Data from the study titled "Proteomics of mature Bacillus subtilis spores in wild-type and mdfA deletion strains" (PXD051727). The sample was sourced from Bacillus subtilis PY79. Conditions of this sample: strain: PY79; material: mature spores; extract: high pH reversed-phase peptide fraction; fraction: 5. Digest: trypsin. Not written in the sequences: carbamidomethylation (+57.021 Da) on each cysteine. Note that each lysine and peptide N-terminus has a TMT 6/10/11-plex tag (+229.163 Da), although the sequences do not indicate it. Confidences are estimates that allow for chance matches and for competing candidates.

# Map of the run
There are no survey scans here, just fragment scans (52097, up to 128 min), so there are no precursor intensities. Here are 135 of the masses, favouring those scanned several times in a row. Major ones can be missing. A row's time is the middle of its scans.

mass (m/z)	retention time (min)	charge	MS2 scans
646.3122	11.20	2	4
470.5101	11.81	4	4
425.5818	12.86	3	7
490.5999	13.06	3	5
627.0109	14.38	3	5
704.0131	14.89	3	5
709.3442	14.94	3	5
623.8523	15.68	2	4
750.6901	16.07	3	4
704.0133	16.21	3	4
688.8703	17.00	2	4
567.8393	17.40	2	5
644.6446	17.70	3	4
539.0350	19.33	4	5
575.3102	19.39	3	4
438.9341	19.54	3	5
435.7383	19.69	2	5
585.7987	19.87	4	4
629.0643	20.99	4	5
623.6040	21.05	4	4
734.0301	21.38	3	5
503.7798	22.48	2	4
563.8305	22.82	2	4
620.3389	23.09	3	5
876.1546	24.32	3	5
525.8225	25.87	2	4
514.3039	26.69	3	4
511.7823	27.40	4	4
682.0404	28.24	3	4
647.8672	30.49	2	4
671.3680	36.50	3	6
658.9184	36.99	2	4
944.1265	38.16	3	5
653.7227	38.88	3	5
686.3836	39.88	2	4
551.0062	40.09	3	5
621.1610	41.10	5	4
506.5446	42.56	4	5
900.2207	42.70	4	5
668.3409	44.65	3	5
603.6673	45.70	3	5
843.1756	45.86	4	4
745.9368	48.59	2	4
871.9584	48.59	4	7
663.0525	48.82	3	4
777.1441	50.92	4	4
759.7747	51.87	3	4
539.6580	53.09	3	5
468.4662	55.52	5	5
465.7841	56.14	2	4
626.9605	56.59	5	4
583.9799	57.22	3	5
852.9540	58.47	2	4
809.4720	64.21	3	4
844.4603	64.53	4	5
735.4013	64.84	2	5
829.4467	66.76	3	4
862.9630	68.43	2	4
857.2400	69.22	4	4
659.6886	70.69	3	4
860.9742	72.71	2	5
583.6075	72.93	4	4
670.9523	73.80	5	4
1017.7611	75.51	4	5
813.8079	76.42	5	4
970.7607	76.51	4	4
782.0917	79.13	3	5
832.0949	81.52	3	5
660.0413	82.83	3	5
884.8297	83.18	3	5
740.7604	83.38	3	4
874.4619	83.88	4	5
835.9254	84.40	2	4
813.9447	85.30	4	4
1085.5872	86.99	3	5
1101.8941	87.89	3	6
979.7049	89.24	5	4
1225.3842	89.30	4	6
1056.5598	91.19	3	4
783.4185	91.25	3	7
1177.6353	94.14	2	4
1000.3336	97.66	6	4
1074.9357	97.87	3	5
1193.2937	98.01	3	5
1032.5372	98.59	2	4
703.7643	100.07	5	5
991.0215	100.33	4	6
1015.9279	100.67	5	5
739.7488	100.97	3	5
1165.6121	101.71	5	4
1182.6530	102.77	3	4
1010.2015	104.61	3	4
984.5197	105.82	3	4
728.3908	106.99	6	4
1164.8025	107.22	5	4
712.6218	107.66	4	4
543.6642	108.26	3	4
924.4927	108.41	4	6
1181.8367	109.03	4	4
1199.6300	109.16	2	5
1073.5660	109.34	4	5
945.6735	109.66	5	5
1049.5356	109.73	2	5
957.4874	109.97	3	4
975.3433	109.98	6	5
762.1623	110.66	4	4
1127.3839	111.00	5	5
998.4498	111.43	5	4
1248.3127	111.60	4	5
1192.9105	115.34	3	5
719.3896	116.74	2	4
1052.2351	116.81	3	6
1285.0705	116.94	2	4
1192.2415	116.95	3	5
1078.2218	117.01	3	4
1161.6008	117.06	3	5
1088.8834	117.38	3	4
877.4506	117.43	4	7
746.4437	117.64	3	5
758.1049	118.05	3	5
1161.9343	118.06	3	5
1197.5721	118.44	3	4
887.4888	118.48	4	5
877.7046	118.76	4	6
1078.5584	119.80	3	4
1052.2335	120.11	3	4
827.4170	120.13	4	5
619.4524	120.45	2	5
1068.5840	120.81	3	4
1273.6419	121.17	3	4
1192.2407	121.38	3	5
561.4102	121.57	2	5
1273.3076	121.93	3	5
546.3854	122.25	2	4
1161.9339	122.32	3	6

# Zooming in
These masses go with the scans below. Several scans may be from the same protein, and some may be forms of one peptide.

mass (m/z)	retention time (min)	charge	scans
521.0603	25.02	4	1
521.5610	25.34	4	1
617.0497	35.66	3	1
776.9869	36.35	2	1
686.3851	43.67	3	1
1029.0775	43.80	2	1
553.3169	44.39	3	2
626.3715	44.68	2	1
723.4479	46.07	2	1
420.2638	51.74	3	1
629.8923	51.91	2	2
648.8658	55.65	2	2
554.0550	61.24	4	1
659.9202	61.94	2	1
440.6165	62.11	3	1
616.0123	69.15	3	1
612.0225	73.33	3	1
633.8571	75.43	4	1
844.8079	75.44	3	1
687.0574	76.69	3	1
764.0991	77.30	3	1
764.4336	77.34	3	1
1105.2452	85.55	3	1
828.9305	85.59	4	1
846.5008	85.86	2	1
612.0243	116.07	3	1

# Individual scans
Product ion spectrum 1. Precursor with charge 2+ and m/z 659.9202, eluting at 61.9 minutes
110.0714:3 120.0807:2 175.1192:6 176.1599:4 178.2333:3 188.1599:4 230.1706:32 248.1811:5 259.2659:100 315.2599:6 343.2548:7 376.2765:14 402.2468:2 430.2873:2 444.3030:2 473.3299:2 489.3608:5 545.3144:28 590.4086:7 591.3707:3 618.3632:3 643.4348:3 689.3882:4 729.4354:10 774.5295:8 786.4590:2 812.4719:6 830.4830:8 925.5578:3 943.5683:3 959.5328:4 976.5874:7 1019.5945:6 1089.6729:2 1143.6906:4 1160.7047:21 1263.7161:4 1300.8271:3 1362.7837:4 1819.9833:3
Plausible peptides: {"LSDIATIK": "very strong"}
Fragment matches: intact tag at 230.1706 | a1 at 315.2599 | b1 at 343.2548 | y1 at 376.2765 | b2 at 430.2873 | y2 at 489.3608 | b3 at 545.3144 | y3 at 590.4086 | y4-H2O at 643.4348 | b5 at 729.4354 | y5 at 774.5295 | b6-H2O at 812.4719 | b6 at 830.4830 | b7-H2O at 925.5578 | b7 at 943.5683 | y7 at 976.5874

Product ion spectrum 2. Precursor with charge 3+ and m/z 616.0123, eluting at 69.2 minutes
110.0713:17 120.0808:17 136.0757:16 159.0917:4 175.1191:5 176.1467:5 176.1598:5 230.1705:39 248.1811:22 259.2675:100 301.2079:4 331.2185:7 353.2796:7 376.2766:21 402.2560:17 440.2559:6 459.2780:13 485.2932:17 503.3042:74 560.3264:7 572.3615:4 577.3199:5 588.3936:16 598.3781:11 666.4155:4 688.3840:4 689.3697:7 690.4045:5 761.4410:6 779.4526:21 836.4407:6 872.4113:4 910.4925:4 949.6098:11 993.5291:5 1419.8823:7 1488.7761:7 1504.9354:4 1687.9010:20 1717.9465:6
Plausible peptides: {"AFELAFQYDRK": "strong"}
Fragment matches: imm(F) at 120.0808 | imm(Y) at 136.0757 | intact tag at 230.1705 | b1 at 301.2079 | y1 at 376.2766 | b3 at 577.3199 | b4 at 690.4045 | b5 at 761.4410

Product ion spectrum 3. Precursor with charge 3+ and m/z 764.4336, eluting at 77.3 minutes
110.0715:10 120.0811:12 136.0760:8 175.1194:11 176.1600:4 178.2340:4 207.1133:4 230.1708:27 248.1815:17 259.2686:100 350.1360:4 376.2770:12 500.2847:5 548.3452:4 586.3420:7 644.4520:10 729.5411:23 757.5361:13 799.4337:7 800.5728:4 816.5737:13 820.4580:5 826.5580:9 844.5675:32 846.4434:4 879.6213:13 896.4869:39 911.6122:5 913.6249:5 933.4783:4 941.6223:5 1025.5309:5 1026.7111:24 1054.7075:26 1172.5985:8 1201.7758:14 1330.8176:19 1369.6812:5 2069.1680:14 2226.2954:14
Plausible peptides: {"KGISPIFEPGLEELM(ox)R selected as M+1": "strong", "KGISPIFEP(ox)GLEELMR selected as M+1": "very weak"}
Positional isomers that this scan does not fully resolve.
Fragment matches for the first candidate: imm(F) at 120.0811 | y1 at 175.1194 | intact tag at 230.1708 | y4-CH4SO at 500.2847 | b2 at 644.4520 | a3 at 729.5411 | b3 at 757.5361 | y7-CH4SO at 799.4337 | a4 at 816.5737 | b4-H2O at 826.5580 | b4 at 844.5675 | y8-CH4SO at 896.4869 | a5 at 913.6249 | b5 at 941.6223 | y9-CH4SO at 1025.5309 | a6 at 1026.7111 | b6 at 1054.7075 | y10-CH4SO at 1172.5985 | b7 at 1201.7758 | b8 at 1330.8176

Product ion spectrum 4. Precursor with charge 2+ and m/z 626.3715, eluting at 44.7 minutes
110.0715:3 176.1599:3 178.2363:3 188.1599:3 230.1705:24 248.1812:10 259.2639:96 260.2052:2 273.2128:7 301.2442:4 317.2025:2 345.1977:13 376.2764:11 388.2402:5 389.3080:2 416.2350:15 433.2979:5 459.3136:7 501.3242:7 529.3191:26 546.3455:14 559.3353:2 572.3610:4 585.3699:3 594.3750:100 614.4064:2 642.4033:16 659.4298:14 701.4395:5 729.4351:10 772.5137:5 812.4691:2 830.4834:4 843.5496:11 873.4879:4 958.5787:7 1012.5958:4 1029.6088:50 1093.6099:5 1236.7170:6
Plausible peptides: {"DALLSM(ox)K": "very strong"}
Fragment matches: intact tag at 230.1705 | a1 at 317.2025 | b1 at 345.1977 | y1 at 376.2764 | a2 at 388.2402 | b2 at 416.2350 | y2-CH4SO at 459.3136 | a3 at 501.3242 | b3 at 529.3191 | y3-CH4SO at 546.3455 | parent-CH4SO^2+ at 594.3750 | a4 at 614.4064 | b4 at 642.4033 | y4-CH4SO at 659.4298 | a5 at 701.4395 | b5 at 729.4351 | y5-CH4SO at 772.5137 | b6-CH4SO at 812.4691 | y6-CH4SO at 843.5496

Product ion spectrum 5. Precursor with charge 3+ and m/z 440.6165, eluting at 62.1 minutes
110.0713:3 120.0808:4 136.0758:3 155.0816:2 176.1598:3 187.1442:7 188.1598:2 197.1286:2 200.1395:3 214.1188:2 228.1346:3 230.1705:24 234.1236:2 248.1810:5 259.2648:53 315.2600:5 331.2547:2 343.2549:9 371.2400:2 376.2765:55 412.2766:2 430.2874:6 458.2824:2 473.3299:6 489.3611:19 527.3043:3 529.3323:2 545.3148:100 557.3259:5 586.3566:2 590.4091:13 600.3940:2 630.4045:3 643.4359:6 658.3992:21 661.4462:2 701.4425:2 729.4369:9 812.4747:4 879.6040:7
Plausible peptides: {"LSDIATIK selected as M+1": "very strong"}
Fragment matches: intact tag at 230.1705 | a1 at 315.2600 | b1 at 343.2549 | y1 at 376.2765 | b2-H2O at 412.2766 | b2 at 430.2874 | y2 at 489.3611 | b3-H2O at 527.3043 | b3 at 545.3148 | y3 at 590.4091 | a4 at 630.4045 | y4-H2O at 643.4359 | b4 at 658.3992 | y4 at 661.4462 | a5 at 701.4425 | b5 at 729.4369 | b6-H2O at 812.4747

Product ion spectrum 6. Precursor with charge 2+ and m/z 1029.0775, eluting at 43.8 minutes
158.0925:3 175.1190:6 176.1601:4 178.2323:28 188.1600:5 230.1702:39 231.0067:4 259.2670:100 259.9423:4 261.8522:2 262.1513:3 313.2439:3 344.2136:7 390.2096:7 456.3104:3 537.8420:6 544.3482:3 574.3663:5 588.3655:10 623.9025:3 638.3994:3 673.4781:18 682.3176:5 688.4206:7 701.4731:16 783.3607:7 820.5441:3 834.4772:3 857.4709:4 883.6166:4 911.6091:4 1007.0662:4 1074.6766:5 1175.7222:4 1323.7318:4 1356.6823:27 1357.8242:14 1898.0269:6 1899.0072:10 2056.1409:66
Plausible peptides: {"NKPLYTVTYEQSR": "very strong"}
Fragment matches: y1-NH3 at 158.0925 | y1 at 175.1190 | intact tag at 230.1702 | y2 at 262.1513 | b1 at 344.2136 | y3 at 390.2096 | b6^2+ at 588.3655 | a2 at 673.4781 | y5 at 682.3176 | b8^2+ at 688.4206 | b2 at 701.4731 | y6 at 783.3607 | b10^2+ at 834.4772 | y12^2+ at 857.4709 | a4 at 883.6166 | b4 at 911.6091 | b5 at 1074.6766 | b6 at 1175.7222 | y11 at 1356.6823 | b8-H2O at 1357.8242

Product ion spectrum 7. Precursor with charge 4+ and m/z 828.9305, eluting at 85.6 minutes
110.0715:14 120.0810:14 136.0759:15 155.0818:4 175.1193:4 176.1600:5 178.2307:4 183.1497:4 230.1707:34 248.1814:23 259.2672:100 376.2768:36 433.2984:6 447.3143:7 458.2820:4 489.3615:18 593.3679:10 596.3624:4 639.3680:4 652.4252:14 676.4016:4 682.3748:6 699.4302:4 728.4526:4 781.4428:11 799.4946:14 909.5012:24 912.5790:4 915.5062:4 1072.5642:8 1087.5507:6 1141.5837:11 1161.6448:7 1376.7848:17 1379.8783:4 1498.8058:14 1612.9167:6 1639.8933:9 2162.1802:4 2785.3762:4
Plausible peptides: {"HVDTVQYSLGSGSPLAGGDSN(deam)GALFYIK": "strong"}
Fragment matches: imm(H) at 110.0715 | imm(F) at 120.0810 | imm(Y) at 136.0759 | intact tag at 230.1707 | y1 at 376.2768 | y2 at 489.3615 | y3 at 652.4252 | b4 at 682.3748 | b5 at 781.4428 | y4 at 799.4946 | b6 at 909.5012 | y5 at 912.5790 | b7 at 1072.5642 | b8-H2O at 1141.5837

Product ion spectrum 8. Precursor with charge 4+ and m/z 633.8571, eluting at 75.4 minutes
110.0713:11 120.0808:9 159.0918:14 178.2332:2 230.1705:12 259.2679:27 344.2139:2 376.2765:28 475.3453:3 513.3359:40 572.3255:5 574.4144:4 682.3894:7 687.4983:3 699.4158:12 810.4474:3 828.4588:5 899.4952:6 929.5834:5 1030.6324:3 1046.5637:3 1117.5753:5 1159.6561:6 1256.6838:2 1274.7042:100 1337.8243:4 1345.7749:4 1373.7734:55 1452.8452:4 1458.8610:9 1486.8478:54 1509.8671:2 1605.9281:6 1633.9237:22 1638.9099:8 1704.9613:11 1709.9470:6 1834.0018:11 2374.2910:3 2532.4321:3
Plausible peptides: {"NIDKTEDVLFAEWHK": "very strong"}
Fragment matches: imm(H) at 110.0713 | imm(F) at 120.0808 | imm(W) at 159.0918 | intact tag at 230.1705 | b1 at 344.2139 | y1 at 376.2765 | y2 at 513.3359 | b3 at 572.3255 | y3-NH3 at 682.3894 | y3 at 699.4158 | y4-H2O at 810.4474 | y4 at 828.4588 | y5 at 899.4952 | b4 at 929.5834 | b5 at 1030.6324 | y6 at 1046.5637 | b7-H2O at 1256.6838 | b7 at 1274.7042 | a8 at 1345.7749 | b8 at 1373.7734 | a9 at 1458.8610 | b9 at 1486.8478 | a10 at 1605.9281 | b10 at 1633.9237 | b11 at 1704.9613 | b12 at 1834.0018

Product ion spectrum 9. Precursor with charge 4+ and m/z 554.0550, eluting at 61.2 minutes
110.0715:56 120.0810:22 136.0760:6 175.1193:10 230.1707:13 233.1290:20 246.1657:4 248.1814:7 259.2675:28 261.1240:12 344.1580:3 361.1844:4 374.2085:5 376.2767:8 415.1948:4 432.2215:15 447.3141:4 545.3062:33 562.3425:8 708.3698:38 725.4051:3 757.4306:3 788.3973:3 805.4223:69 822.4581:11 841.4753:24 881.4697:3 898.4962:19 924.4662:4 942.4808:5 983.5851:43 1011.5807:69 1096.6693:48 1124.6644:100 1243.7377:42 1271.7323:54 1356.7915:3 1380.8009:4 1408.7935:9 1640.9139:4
Plausible peptides: {"VRPGSDGLLFHPYLAGER": "very strong"}
Fragment matches: imm(H) at 110.0715 | imm(F) at 120.0810 | imm(Y) at 136.0760 | y1 at 175.1193 | intact tag at 230.1707 | internal PY-CO at 233.1290 | internal PY at 261.1240 | y3-NH3 at 344.1580 | y3 at 361.1844 | internal PYL at 374.2085 | y4-NH3 at 415.1948 | y4 at 432.2215 | y5 at 545.3062 | y6 at 708.3698 | y7-NH3 at 788.3973 | y7 at 805.4223 | b6 at 841.4753 | b7-NH3 at 881.4697 | b7 at 898.4962 | y8-H2O at 924.4662 | y8 at 942.4808 | a8 at 983.5851 | b8 at 1011.5807 | a9 at 1096.6693 | b9 at 1124.6644 | a10 at 1243.7377 | b10 at 1271.7323 | a11 at 1380.8009 | b11 at 1408.7935

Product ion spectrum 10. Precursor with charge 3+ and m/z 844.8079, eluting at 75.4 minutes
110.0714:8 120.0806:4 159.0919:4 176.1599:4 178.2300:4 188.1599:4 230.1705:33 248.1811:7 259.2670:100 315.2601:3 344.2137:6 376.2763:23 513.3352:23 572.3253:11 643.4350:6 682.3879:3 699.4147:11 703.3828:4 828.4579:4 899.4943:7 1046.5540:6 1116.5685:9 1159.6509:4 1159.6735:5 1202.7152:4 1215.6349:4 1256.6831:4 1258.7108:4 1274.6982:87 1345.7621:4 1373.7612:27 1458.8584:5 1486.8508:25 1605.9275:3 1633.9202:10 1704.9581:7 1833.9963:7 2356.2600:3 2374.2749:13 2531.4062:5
The same neutral mass as scan 8, at another charge and at about the same time. Shared peaks include that scan's b11, b12, y1, y2, y3, y4, y5 and y6.
Plausible peptides: {"NIDKTEDVLFAEWHK": "very strong"}
Fragment matches: imm(H) at 110.0714 | imm(F) at 120.0806 | imm(W) at 159.0919 | intact tag at 230.1705 | b1 at 344.2137 | y1 at 376.2763 | y2 at 513.3352 | b3 at 572.3253 | y3-NH3 at 682.3879 | y3 at 699.4147 | internal DKTE at 703.3828 | y4 at 828.4579 | y5 at 899.4943 | y6 at 1046.5540 | y7 at 1159.6509 | b6 at 1159.6735 | b7-H2O at 1256.6831 | y8 at 1258.7108 | b7 at 1274.6982 | b8 at 1373.7612 | a9 at 1458.8584 | b9 at 1486.8508 | a10 at 1605.9275 | b10 at 1633.9202 | b11 at 1704.9581 | b12 at 1833.9963

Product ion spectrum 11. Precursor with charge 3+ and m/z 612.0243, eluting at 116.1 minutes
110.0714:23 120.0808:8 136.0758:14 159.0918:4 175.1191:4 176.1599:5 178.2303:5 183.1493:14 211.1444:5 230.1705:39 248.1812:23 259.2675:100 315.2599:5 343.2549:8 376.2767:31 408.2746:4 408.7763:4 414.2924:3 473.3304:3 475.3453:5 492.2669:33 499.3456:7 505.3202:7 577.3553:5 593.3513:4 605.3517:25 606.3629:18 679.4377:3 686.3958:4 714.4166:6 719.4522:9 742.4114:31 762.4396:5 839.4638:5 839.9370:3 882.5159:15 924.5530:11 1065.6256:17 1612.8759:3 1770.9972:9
Plausible peptides: {"FDIHPIYITEK": "very strong"}
Fragment matches: imm(H) at 110.0714 | imm(F) at 120.0808 | imm(Y) at 136.0758 | internal PI-CO at 183.1493 | internal PI at 211.1444 | intact tag at 230.1705 | y1 at 376.2767 | b2 at 492.2669 | y2 at 505.3202 | a3 at 577.3553 | b3 at 605.3517 | y3 at 606.3629 | a4 at 714.4166 | y4 at 719.4522 | b4 at 742.4114 | b5 at 839.4638 | y5 at 882.5159

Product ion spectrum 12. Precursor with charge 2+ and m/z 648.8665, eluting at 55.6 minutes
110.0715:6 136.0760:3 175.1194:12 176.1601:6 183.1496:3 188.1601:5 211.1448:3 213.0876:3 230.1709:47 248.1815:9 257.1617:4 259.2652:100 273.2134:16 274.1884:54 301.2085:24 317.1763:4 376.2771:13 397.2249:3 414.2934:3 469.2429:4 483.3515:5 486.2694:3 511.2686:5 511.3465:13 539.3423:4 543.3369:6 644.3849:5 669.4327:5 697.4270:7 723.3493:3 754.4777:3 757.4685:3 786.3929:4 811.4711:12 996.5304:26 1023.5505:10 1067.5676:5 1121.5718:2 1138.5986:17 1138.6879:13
Plausible peptides: {"APLWNPDVR": "very strong"}
Fragment matches: y1 at 175.1194 | internal PL-CO at 183.1496 | internal PL at 211.1448 | internal PD at 213.0876 | intact tag at 230.1709 | y2-NH3 at 257.1617 | a1 at 273.2134 | y2 at 274.1884 | b1 at 301.2085 | internal PLW at 397.2249 | y4-NH3 at 469.2429 | a3 at 483.3515 | y4 at 486.2694 | internal PLWN at 511.2686 | b3 at 511.3465 | a4 at 669.4327 | b4 at 697.4270 | internal PLWNPD at 723.3493 | y6 at 786.3929 | b5 at 811.4711 | y8 at 996.5304 | b7 at 1023.5505

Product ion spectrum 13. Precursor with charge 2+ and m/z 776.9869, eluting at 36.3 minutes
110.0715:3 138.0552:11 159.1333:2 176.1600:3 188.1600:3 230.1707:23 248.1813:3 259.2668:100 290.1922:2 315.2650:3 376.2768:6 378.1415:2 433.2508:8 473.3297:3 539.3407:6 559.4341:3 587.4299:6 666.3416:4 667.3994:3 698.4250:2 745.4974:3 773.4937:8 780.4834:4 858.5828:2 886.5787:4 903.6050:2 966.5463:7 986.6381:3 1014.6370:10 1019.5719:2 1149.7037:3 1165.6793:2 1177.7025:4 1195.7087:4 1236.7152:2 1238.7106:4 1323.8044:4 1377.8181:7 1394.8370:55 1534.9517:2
Plausible peptides: {"KGELQYK": "very strong"}
Fragment matches: intact tag at 230.1707 | y1 at 376.2768 | y2 at 539.3407 | a1 at 559.4341 | b1 at 587.4299 | y3 at 667.3994 | a3 at 745.4974 | b3 at 773.4937 | y4 at 780.4834 | a4 at 858.5828 | b4 at 886.5787 | y6 at 966.5463 | a5 at 986.6381 | b5 at 1014.6370 | a6 at 1149.7037 | b6 at 1177.7025

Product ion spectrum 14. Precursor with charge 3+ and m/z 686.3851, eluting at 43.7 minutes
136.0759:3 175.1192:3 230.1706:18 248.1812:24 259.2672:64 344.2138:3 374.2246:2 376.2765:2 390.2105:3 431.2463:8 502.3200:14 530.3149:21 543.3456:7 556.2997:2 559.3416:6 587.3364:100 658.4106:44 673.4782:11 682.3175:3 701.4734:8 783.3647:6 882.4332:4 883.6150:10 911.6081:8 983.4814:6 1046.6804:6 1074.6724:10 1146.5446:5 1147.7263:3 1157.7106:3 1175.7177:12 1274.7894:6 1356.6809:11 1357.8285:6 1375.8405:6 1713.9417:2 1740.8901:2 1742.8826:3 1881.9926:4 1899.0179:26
Same neutral mass as scan 6, at another charge and at about the same time. Recurring here: that scan's b4, b5, b6, y1, y3, y5, y6 and y11.
Plausible peptides: {"NKPLYTVTYEQSR": "very strong"}
Fragment matches: imm(Y) at 136.0759 | y1 at 175.1192 | intact tag at 230.1706 | b1 at 344.2138 | y3 at 390.2105 | a2 at 673.4782 | y5 at 682.3175 | b2 at 701.4734 | y6 at 783.3647 | y7 at 882.4332 | a4 at 883.6150 | b4 at 911.6081 | y8 at 983.4814 | a5 at 1046.6804 | b5 at 1074.6724 | y9 at 1146.5446 | a6 at 1147.7263 | b6-H2O at 1157.7106 | b6 at 1175.7177 | b7 at 1274.7894 | y11 at 1356.6809 | b8-H2O at 1357.8285 | b8 at 1375.8405 | y12 at 1713.9417

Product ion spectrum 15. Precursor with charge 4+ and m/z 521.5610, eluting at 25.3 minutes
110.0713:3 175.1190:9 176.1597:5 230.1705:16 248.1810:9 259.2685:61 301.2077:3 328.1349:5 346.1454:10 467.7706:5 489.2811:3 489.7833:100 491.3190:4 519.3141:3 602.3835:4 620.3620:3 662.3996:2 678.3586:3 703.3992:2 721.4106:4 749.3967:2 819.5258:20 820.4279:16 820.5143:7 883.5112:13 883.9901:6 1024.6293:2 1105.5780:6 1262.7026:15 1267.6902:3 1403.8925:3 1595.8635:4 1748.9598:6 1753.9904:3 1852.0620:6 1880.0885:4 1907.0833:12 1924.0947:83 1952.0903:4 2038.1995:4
Plausible peptides: {"VKEGSTSDTVSKR selected as M+2": "moderate"}
Fragment matches: y1 at 175.1190 | intact tag at 230.1705 | y3-H2O^2+ at 301.2077 | y3-NH3 at 602.3835 | y5 at 819.5258 | b8 at 1262.7026 | b12 at 1907.0833

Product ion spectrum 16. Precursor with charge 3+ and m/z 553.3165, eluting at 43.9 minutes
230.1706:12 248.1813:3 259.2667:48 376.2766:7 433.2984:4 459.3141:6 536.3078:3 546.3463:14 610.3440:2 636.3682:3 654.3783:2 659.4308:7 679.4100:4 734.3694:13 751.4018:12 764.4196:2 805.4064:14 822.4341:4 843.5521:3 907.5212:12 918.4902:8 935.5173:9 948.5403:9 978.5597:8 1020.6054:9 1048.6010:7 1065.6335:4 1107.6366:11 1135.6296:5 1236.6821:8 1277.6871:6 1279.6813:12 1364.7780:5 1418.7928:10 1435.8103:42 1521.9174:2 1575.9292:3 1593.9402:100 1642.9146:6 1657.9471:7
Against scan 4, this peptide measures about 406.20 Da heavier. Shared peaks include that scan's y1. Shifted by that mass: that scan's b1 to 751.4018 (b4 here), b2 to 822.4341 (b5 here), b3 to 935.5173 (b6 here), b4 to 1048.6010 (b7 here), b5 to 1135.6296 (b8 here).
Plausible peptides: {"SYRDALLSM(ox)K": "very strong"}
Fragment matches: intact tag at 230.1706 | y1 at 376.2766 | y2-CH4SO at 459.3141 | y3-CH4SO at 546.3463 | y3 at 610.3440 | b3 at 636.3682 | y4-CH4SO at 659.4308 | b4-NH3 at 734.3694 | b4 at 751.4018 | b5-NH3 at 805.4064 | b5 at 822.4341 | y6-CH4SO at 843.5521 | a6 at 907.5212 | b6-NH3 at 918.4902 | b6 at 935.5173 | a7 at 1020.6054 | b7 at 1048.6010 | a8 at 1107.6366 | b8 at 1135.6296 | parent at 1657.9471

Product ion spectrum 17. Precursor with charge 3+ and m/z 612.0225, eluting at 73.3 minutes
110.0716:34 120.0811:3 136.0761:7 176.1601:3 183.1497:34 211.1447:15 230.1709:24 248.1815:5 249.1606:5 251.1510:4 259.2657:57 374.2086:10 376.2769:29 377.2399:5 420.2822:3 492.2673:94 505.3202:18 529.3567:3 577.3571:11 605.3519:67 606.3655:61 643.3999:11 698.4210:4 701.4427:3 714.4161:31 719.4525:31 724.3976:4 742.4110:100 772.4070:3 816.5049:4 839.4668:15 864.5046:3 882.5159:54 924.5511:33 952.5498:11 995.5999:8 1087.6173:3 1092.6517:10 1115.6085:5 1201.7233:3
The same precursor as scan 11, but 43 min earlier. The peaks in common include scan 11's b3, b4, b5, y1, y2, y3, y4 and y5.
Plausible peptides: {"FDIHPIYITEK": "very strong"}
Fragment matches: imm(H) at 110.0716 | imm(F) at 120.0811 | imm(Y) at 136.0761 | internal PI-CO at 183.1497 | internal PI at 211.1447 | intact tag at 230.1709 | internal IH at 251.1510 | internal PIY at 374.2086 | y1 at 376.2769 | b1 at 377.2399 | b2 at 492.2673 | y2 at 505.3202 | a3 at 577.3571 | b3 at 605.3519 | y3 at 606.3655 | y4-H2O at 701.4427 | a4 at 714.4161 | y4 at 719.4525 | b4-H2O at 724.3976 | b4 at 742.4110 | b5 at 839.4668 | y5-H2O at 864.5046 | y5 at 882.5159 | a6 at 924.5511 | b6 at 952.5498 | y6 at 995.5999 | a7 at 1087.6173 | y7 at 1092.6517 | b7 at 1115.6085

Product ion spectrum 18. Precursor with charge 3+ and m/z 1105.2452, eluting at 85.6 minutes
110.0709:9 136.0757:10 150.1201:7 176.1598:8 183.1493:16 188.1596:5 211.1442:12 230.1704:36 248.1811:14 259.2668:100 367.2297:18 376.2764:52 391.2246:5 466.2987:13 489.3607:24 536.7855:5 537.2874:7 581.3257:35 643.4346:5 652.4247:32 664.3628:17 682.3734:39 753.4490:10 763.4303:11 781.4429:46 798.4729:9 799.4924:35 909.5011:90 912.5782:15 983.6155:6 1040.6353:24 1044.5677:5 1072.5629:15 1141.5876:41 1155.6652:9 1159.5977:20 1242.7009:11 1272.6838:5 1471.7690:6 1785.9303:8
Plausible peptides: {"HVDTVQYSLGSGSPLAGGDSN(deam)GALFYIK selected as M+1": "strong"}
Fragment matches: imm(H) at 110.0709 | imm(Y) at 136.0757 | internal PL-CO at 183.1493 | internal PL at 211.1442 | intact tag at 230.1704 | b1 at 367.2297 | y1 at 376.2764 | b5^2+ at 391.2246 | b2 at 466.2987 | y2 at 489.3607 | b7^2+ at 536.7855 | b7^2+ iso1 at 537.2874 | b3 at 581.3257 | y3 at 652.4247 | b4-H2O at 664.3628 | b4 at 682.3734 | a5 at 753.4490 | b5-H2O at 763.4303 | b5 at 781.4429 | y4 at 799.4924 | b6 at 909.5011 | y5 at 912.5782 | y6 at 983.6155 | y7 at 1040.6353 | a7 at 1044.5677 | b7 at 1072.5629 | b8-H2O at 1141.5876 | y8 at 1155.6652 | b8 at 1159.5977 | y9 at 1242.7009 | b9 at 1272.6838 | y12 at 1471.7690

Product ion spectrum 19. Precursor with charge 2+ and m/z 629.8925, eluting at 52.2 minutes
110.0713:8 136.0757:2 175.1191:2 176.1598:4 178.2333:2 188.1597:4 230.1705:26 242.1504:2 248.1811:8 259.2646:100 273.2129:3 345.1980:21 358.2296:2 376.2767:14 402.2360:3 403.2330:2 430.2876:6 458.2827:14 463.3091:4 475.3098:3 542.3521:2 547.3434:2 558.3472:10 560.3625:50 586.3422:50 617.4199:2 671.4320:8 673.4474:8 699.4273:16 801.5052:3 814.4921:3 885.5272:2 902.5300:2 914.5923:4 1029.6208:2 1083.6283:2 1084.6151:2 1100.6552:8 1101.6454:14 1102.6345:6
Plausible peptides: {"DLQIPSK": "very strong"}
Fragment matches: intact tag at 230.1705 | internal LQ at 242.1504 | b1 at 345.1980 | y1 at 376.2767 | a2 at 430.2876 | b2 at 458.2827 | y2 at 463.3091 | y3-H2O at 542.3521 | a3 at 558.3472 | y3 at 560.3625 | b3 at 586.3422 | a4 at 671.4320 | y4 at 673.4474 | b4 at 699.4273 | y5 at 801.5052 | y6 at 914.5923

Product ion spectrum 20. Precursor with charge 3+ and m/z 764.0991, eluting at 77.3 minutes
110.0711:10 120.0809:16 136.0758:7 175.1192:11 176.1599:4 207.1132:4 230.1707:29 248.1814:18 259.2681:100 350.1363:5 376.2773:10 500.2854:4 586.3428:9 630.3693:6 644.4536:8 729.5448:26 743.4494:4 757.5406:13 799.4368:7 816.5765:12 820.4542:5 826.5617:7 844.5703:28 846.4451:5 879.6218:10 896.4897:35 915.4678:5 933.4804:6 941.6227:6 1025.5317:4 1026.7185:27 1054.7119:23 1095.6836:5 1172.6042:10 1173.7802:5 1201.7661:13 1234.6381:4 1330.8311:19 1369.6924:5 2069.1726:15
Plausible peptides: {"KGISPIFEPGLEELM(ox)R": "very strong"}
Fragment matches: imm(F) at 120.0809 | y1 at 175.1192 | intact tag at 230.1707 | y4-CH4SO at 500.2854 | b2 at 644.4536 | a3 at 729.5448 | b3 at 757.5406 | y7-CH4SO at 799.4368 | a4 at 816.5765 | b4-H2O at 826.5617 | b4 at 844.5703 | y8-CH4SO at 896.4897 | b5 at 941.6227 | y9-CH4SO at 1025.5317 | a6 at 1026.7185 | b6 at 1054.7119 | y10-CH4SO at 1172.6042 | a7 at 1173.7802 | b7 at 1201.7661 | b8 at 1330.8311

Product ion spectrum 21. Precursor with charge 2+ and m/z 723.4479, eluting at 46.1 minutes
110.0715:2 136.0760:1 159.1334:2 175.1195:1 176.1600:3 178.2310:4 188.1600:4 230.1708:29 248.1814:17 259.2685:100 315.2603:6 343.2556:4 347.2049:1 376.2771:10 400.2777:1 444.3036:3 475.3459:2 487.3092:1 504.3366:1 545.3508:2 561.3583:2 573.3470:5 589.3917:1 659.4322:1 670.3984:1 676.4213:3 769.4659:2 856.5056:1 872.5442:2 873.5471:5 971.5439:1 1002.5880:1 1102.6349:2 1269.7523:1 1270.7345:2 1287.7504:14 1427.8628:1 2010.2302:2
Plausible peptides: {"LTEPVSNVK selected as M+1": "very strong"}
Fragment matches: intact tag at 230.1708 | a1 at 315.2603 | b1 at 343.2556 | y1 at 376.2771 | b2 at 444.3036 | y2 at 475.3459 | a3 at 545.3508 | b3 at 573.3470 | y3 at 589.3917 | b4 at 670.3984 | y4 at 676.4213 | b5 at 769.4659 | b6 at 856.5056 | y6 at 872.5442 | y6 iso1 at 873.5471 | y8 at 1102.6349

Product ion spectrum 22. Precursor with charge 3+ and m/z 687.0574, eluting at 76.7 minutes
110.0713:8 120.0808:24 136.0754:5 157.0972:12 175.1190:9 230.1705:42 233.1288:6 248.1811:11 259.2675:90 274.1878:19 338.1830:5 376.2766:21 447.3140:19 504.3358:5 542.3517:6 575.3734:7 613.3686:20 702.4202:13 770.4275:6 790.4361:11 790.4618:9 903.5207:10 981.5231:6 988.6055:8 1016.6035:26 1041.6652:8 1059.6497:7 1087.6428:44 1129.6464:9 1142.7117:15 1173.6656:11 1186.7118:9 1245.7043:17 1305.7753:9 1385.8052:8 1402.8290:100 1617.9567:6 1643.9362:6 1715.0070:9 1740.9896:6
Plausible peptides: no confident match

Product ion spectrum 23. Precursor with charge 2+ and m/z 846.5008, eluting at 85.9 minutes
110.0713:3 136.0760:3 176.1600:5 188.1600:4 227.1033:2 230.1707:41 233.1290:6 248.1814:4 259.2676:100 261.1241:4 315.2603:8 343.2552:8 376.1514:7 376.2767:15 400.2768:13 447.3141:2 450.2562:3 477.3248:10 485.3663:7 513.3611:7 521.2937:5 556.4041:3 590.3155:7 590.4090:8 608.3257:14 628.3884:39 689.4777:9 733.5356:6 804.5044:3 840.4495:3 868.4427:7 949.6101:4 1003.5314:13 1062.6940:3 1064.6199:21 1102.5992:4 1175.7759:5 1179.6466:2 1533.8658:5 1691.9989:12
Plausible peptides: {"LGIDPYDVLTK": "very strong"}
Fragment matches: imm(Y) at 136.0760 | intact tag at 230.1707 | internal PY-CO at 233.1290 | internal PY at 261.1241 | a1 at 315.2603 | b1 at 343.2552 | internal DPY at 376.1514 | y1 at 376.2767 | b2 at 400.2768 | y2 at 477.3248 | a3 at 485.3663 | b3 at 513.3611 | y3 at 590.4090 | b4 at 628.3884 | y4 at 689.4777 | y5 at 804.5044 | b7 at 1003.5314 | y7 at 1064.6199 | b8 at 1102.5992 | y8 at 1179.6466 | parent at 1691.9989

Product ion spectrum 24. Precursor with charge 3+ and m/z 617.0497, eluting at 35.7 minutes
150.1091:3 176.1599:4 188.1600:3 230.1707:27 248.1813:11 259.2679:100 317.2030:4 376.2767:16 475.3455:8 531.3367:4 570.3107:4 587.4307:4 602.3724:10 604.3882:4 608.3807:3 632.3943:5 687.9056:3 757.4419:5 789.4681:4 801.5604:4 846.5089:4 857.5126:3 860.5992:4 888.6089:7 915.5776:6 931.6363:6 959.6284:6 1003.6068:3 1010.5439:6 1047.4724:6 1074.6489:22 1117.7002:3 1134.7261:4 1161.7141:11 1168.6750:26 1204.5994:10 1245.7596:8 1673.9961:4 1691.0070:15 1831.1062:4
Plausible peptides: {"KITSATGQEVK": "very strong"}
Fragment matches: intact tag at 230.1707 | y1 at 376.2767 | y2 at 475.3455 | b1 at 587.4307 | y3 at 604.3882 | b9^2+ at 687.9056 | y5 at 789.4681 | b3 at 801.5604 | a5 at 931.6363 | b5 at 959.6284 | b7 at 1117.7002 | b8 at 1245.7596

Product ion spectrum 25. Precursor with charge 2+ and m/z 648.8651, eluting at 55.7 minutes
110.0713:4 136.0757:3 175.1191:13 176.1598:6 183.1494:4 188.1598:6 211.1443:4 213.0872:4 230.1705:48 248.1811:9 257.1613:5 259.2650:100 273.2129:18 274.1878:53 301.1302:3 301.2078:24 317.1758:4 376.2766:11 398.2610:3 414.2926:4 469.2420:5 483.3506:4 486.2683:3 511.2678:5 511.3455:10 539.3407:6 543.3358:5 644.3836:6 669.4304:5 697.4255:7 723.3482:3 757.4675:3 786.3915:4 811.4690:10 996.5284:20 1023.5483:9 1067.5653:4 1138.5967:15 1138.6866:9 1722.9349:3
The same precursor as scan 12 and at about the same time. Recurring here: that scan's b4, b5, b7, y1, y2, y4, y6 and y8.
Plausible peptides: {"APLWNPDVR": "very strong"}
Fragment matches: y1 at 175.1191 | internal PL-CO at 183.1494 | internal PL at 211.1443 | internal PD at 213.0872 | intact tag at 230.1705 | y2-NH3 at 257.1613 | a1 at 273.2129 | y2 at 274.1878 | internal WN at 301.1302 | b1 at 301.2078 | b2 at 398.2610 | y4-NH3 at 469.2420 | a3 at 483.3506 | y4 at 486.2683 | internal PLWN at 511.2678 | b3 at 511.3455 | a4 at 669.4304 | b4 at 697.4255 | internal PLWNPD at 723.3482 | y6 at 786.3915 | b5 at 811.4690 | y8 at 996.5284 | b7 at 1023.5483

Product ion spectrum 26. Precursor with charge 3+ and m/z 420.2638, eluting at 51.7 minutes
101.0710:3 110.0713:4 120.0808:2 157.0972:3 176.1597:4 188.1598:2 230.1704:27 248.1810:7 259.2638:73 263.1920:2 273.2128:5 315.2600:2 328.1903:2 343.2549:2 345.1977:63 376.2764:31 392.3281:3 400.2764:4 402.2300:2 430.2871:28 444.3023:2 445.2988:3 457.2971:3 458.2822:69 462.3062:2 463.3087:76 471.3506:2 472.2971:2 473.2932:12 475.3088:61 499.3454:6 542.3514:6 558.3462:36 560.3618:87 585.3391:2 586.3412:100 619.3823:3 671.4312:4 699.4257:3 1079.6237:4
The same neutral mass as scan 19, in a different charge state and at about the same time. Recurring here: scan 19's b1, b2, b3, b4, y1, y2 and y3.
Plausible peptides: {"DLQIPSK": "very strong"}
Fragment matches: imm(Q) at 101.0710 | intact tag at 230.1704 | b1 at 345.1977 | y1 at 376.2764 | a2 at 430.2871 | y2-H2O at 445.2988 | b2 at 458.2822 | y2 at 463.3087 | y3-H2O at 542.3514 | a3 at 558.3462 | y3 at 560.3618 | b3 at 586.3412 | a4 at 671.4312 | b4 at 699.4257

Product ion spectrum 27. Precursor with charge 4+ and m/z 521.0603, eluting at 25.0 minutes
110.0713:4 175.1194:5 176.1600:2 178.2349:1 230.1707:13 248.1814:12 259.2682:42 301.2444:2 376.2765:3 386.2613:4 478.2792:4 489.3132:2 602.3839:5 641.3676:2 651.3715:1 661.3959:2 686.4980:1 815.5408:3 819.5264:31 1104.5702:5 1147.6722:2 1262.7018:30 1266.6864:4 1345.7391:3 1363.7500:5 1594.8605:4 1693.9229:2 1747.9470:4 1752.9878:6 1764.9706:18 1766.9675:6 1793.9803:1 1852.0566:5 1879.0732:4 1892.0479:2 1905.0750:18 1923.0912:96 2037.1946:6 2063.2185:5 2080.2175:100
Plausible peptides: {"VKEGSTSDTVSKR": "very strong"}
Fragment matches: y1 at 175.1194 | intact tag at 230.1707 | a1 at 301.2444 | y3-NH3 at 602.3839 | b2 at 686.4980 | b3 at 815.5408 | y5 at 819.5264 | b7 at 1147.6722 | b8 at 1262.7018 | y10 at 1266.6864 | b9-H2O at 1345.7391 | b9 at 1363.7500 | y12 at 1752.9878

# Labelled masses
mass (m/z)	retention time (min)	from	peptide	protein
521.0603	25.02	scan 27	VKEGSTSDTVSKR	swrC
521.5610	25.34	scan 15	VKEGSTSDTVSKR selected as M+2 (uncertain)	swrC, if the peptide is right
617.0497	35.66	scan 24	KITSATGQEVK	swrC
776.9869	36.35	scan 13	KGELQYK	yetF
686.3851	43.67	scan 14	NKPLYTVTYEQSR	yetF
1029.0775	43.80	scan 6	NKPLYTVTYEQSR	yetF
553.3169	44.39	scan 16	SYRDALLSM(ox)K	yhcC
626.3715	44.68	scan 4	DALLSM(ox)K	yhcC
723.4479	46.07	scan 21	LTEPVSNVK selected as M+1	ddl
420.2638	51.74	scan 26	DLQIPSK	yetF
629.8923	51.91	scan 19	DLQIPSK	yetF
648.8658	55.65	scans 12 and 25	APLWNPDVR	gntK
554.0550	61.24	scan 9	VRPGSDGLLFHPYLAGER	gntK
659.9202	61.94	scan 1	LSDIATIK	swrC
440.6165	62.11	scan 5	LSDIATIK selected as M+1	swrC
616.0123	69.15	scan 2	AFELAFQYDRK	ddl
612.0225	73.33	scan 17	FDIHPIYITEK	ddl
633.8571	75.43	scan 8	NIDKTEDVLFAEWHK	yetF
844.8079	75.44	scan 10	NIDKTEDVLFAEWHK	yetF
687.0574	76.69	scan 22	unassigned	-
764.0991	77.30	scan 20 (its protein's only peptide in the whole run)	KGISPIFEPGLEELM(ox)R	ywqF (rests on one peptide)
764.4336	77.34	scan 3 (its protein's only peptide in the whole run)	KGISPIFEPGLEELM(ox)R selected as M+1 (site uncertain)	ywqF (rests on one peptide)
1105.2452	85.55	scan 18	HVDTVQYSLGSGSPLAGGDSN(deam)GALFYIK selected as M+1	swrC
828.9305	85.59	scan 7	HVDTVQYSLGSGSPLAGGDSN(deam)GALFYIK	swrC
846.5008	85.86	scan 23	LGIDPYDVLTK	gntK
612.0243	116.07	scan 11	FDIHPIYITEK	ddl

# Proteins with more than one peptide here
- Scans 1, 5, 7, 18, 24 and 27: 4 peptides of Swarming motility protein SwrC (swrC, O31501). These scans cover residues 290-297, 624-651, 799-809 and 816-828 of its 1052 residues. Scan 15 may belong here too.
- Scans 2, 11, 17 and 21: 3 peptides of D-alanine--D-alanine ligase (ddl, P96612). These scans cover residues 28-38, 47-55 and 198-208 of its 354 residues.
- Scans 4 and 16: 2 peptides of Uncharacterized protein YhcC (yhcC, P54587). These scans cover residues 111-120 of its 124 residues.
- Scans 6, 8, 10, 13, 14, 19 and 26: 4 peptides of UPF0702 transmembrane protein YetF (yetF, O31533). These scans cover residues 100-106, 159-165 and 202-229 of its 231 residues.
- Scans 9, 12, 23 and 25: 3 peptides of Gluconokinase (gntK, P12011). These scans cover residues 321-331 and 336-362 of its 513 residues.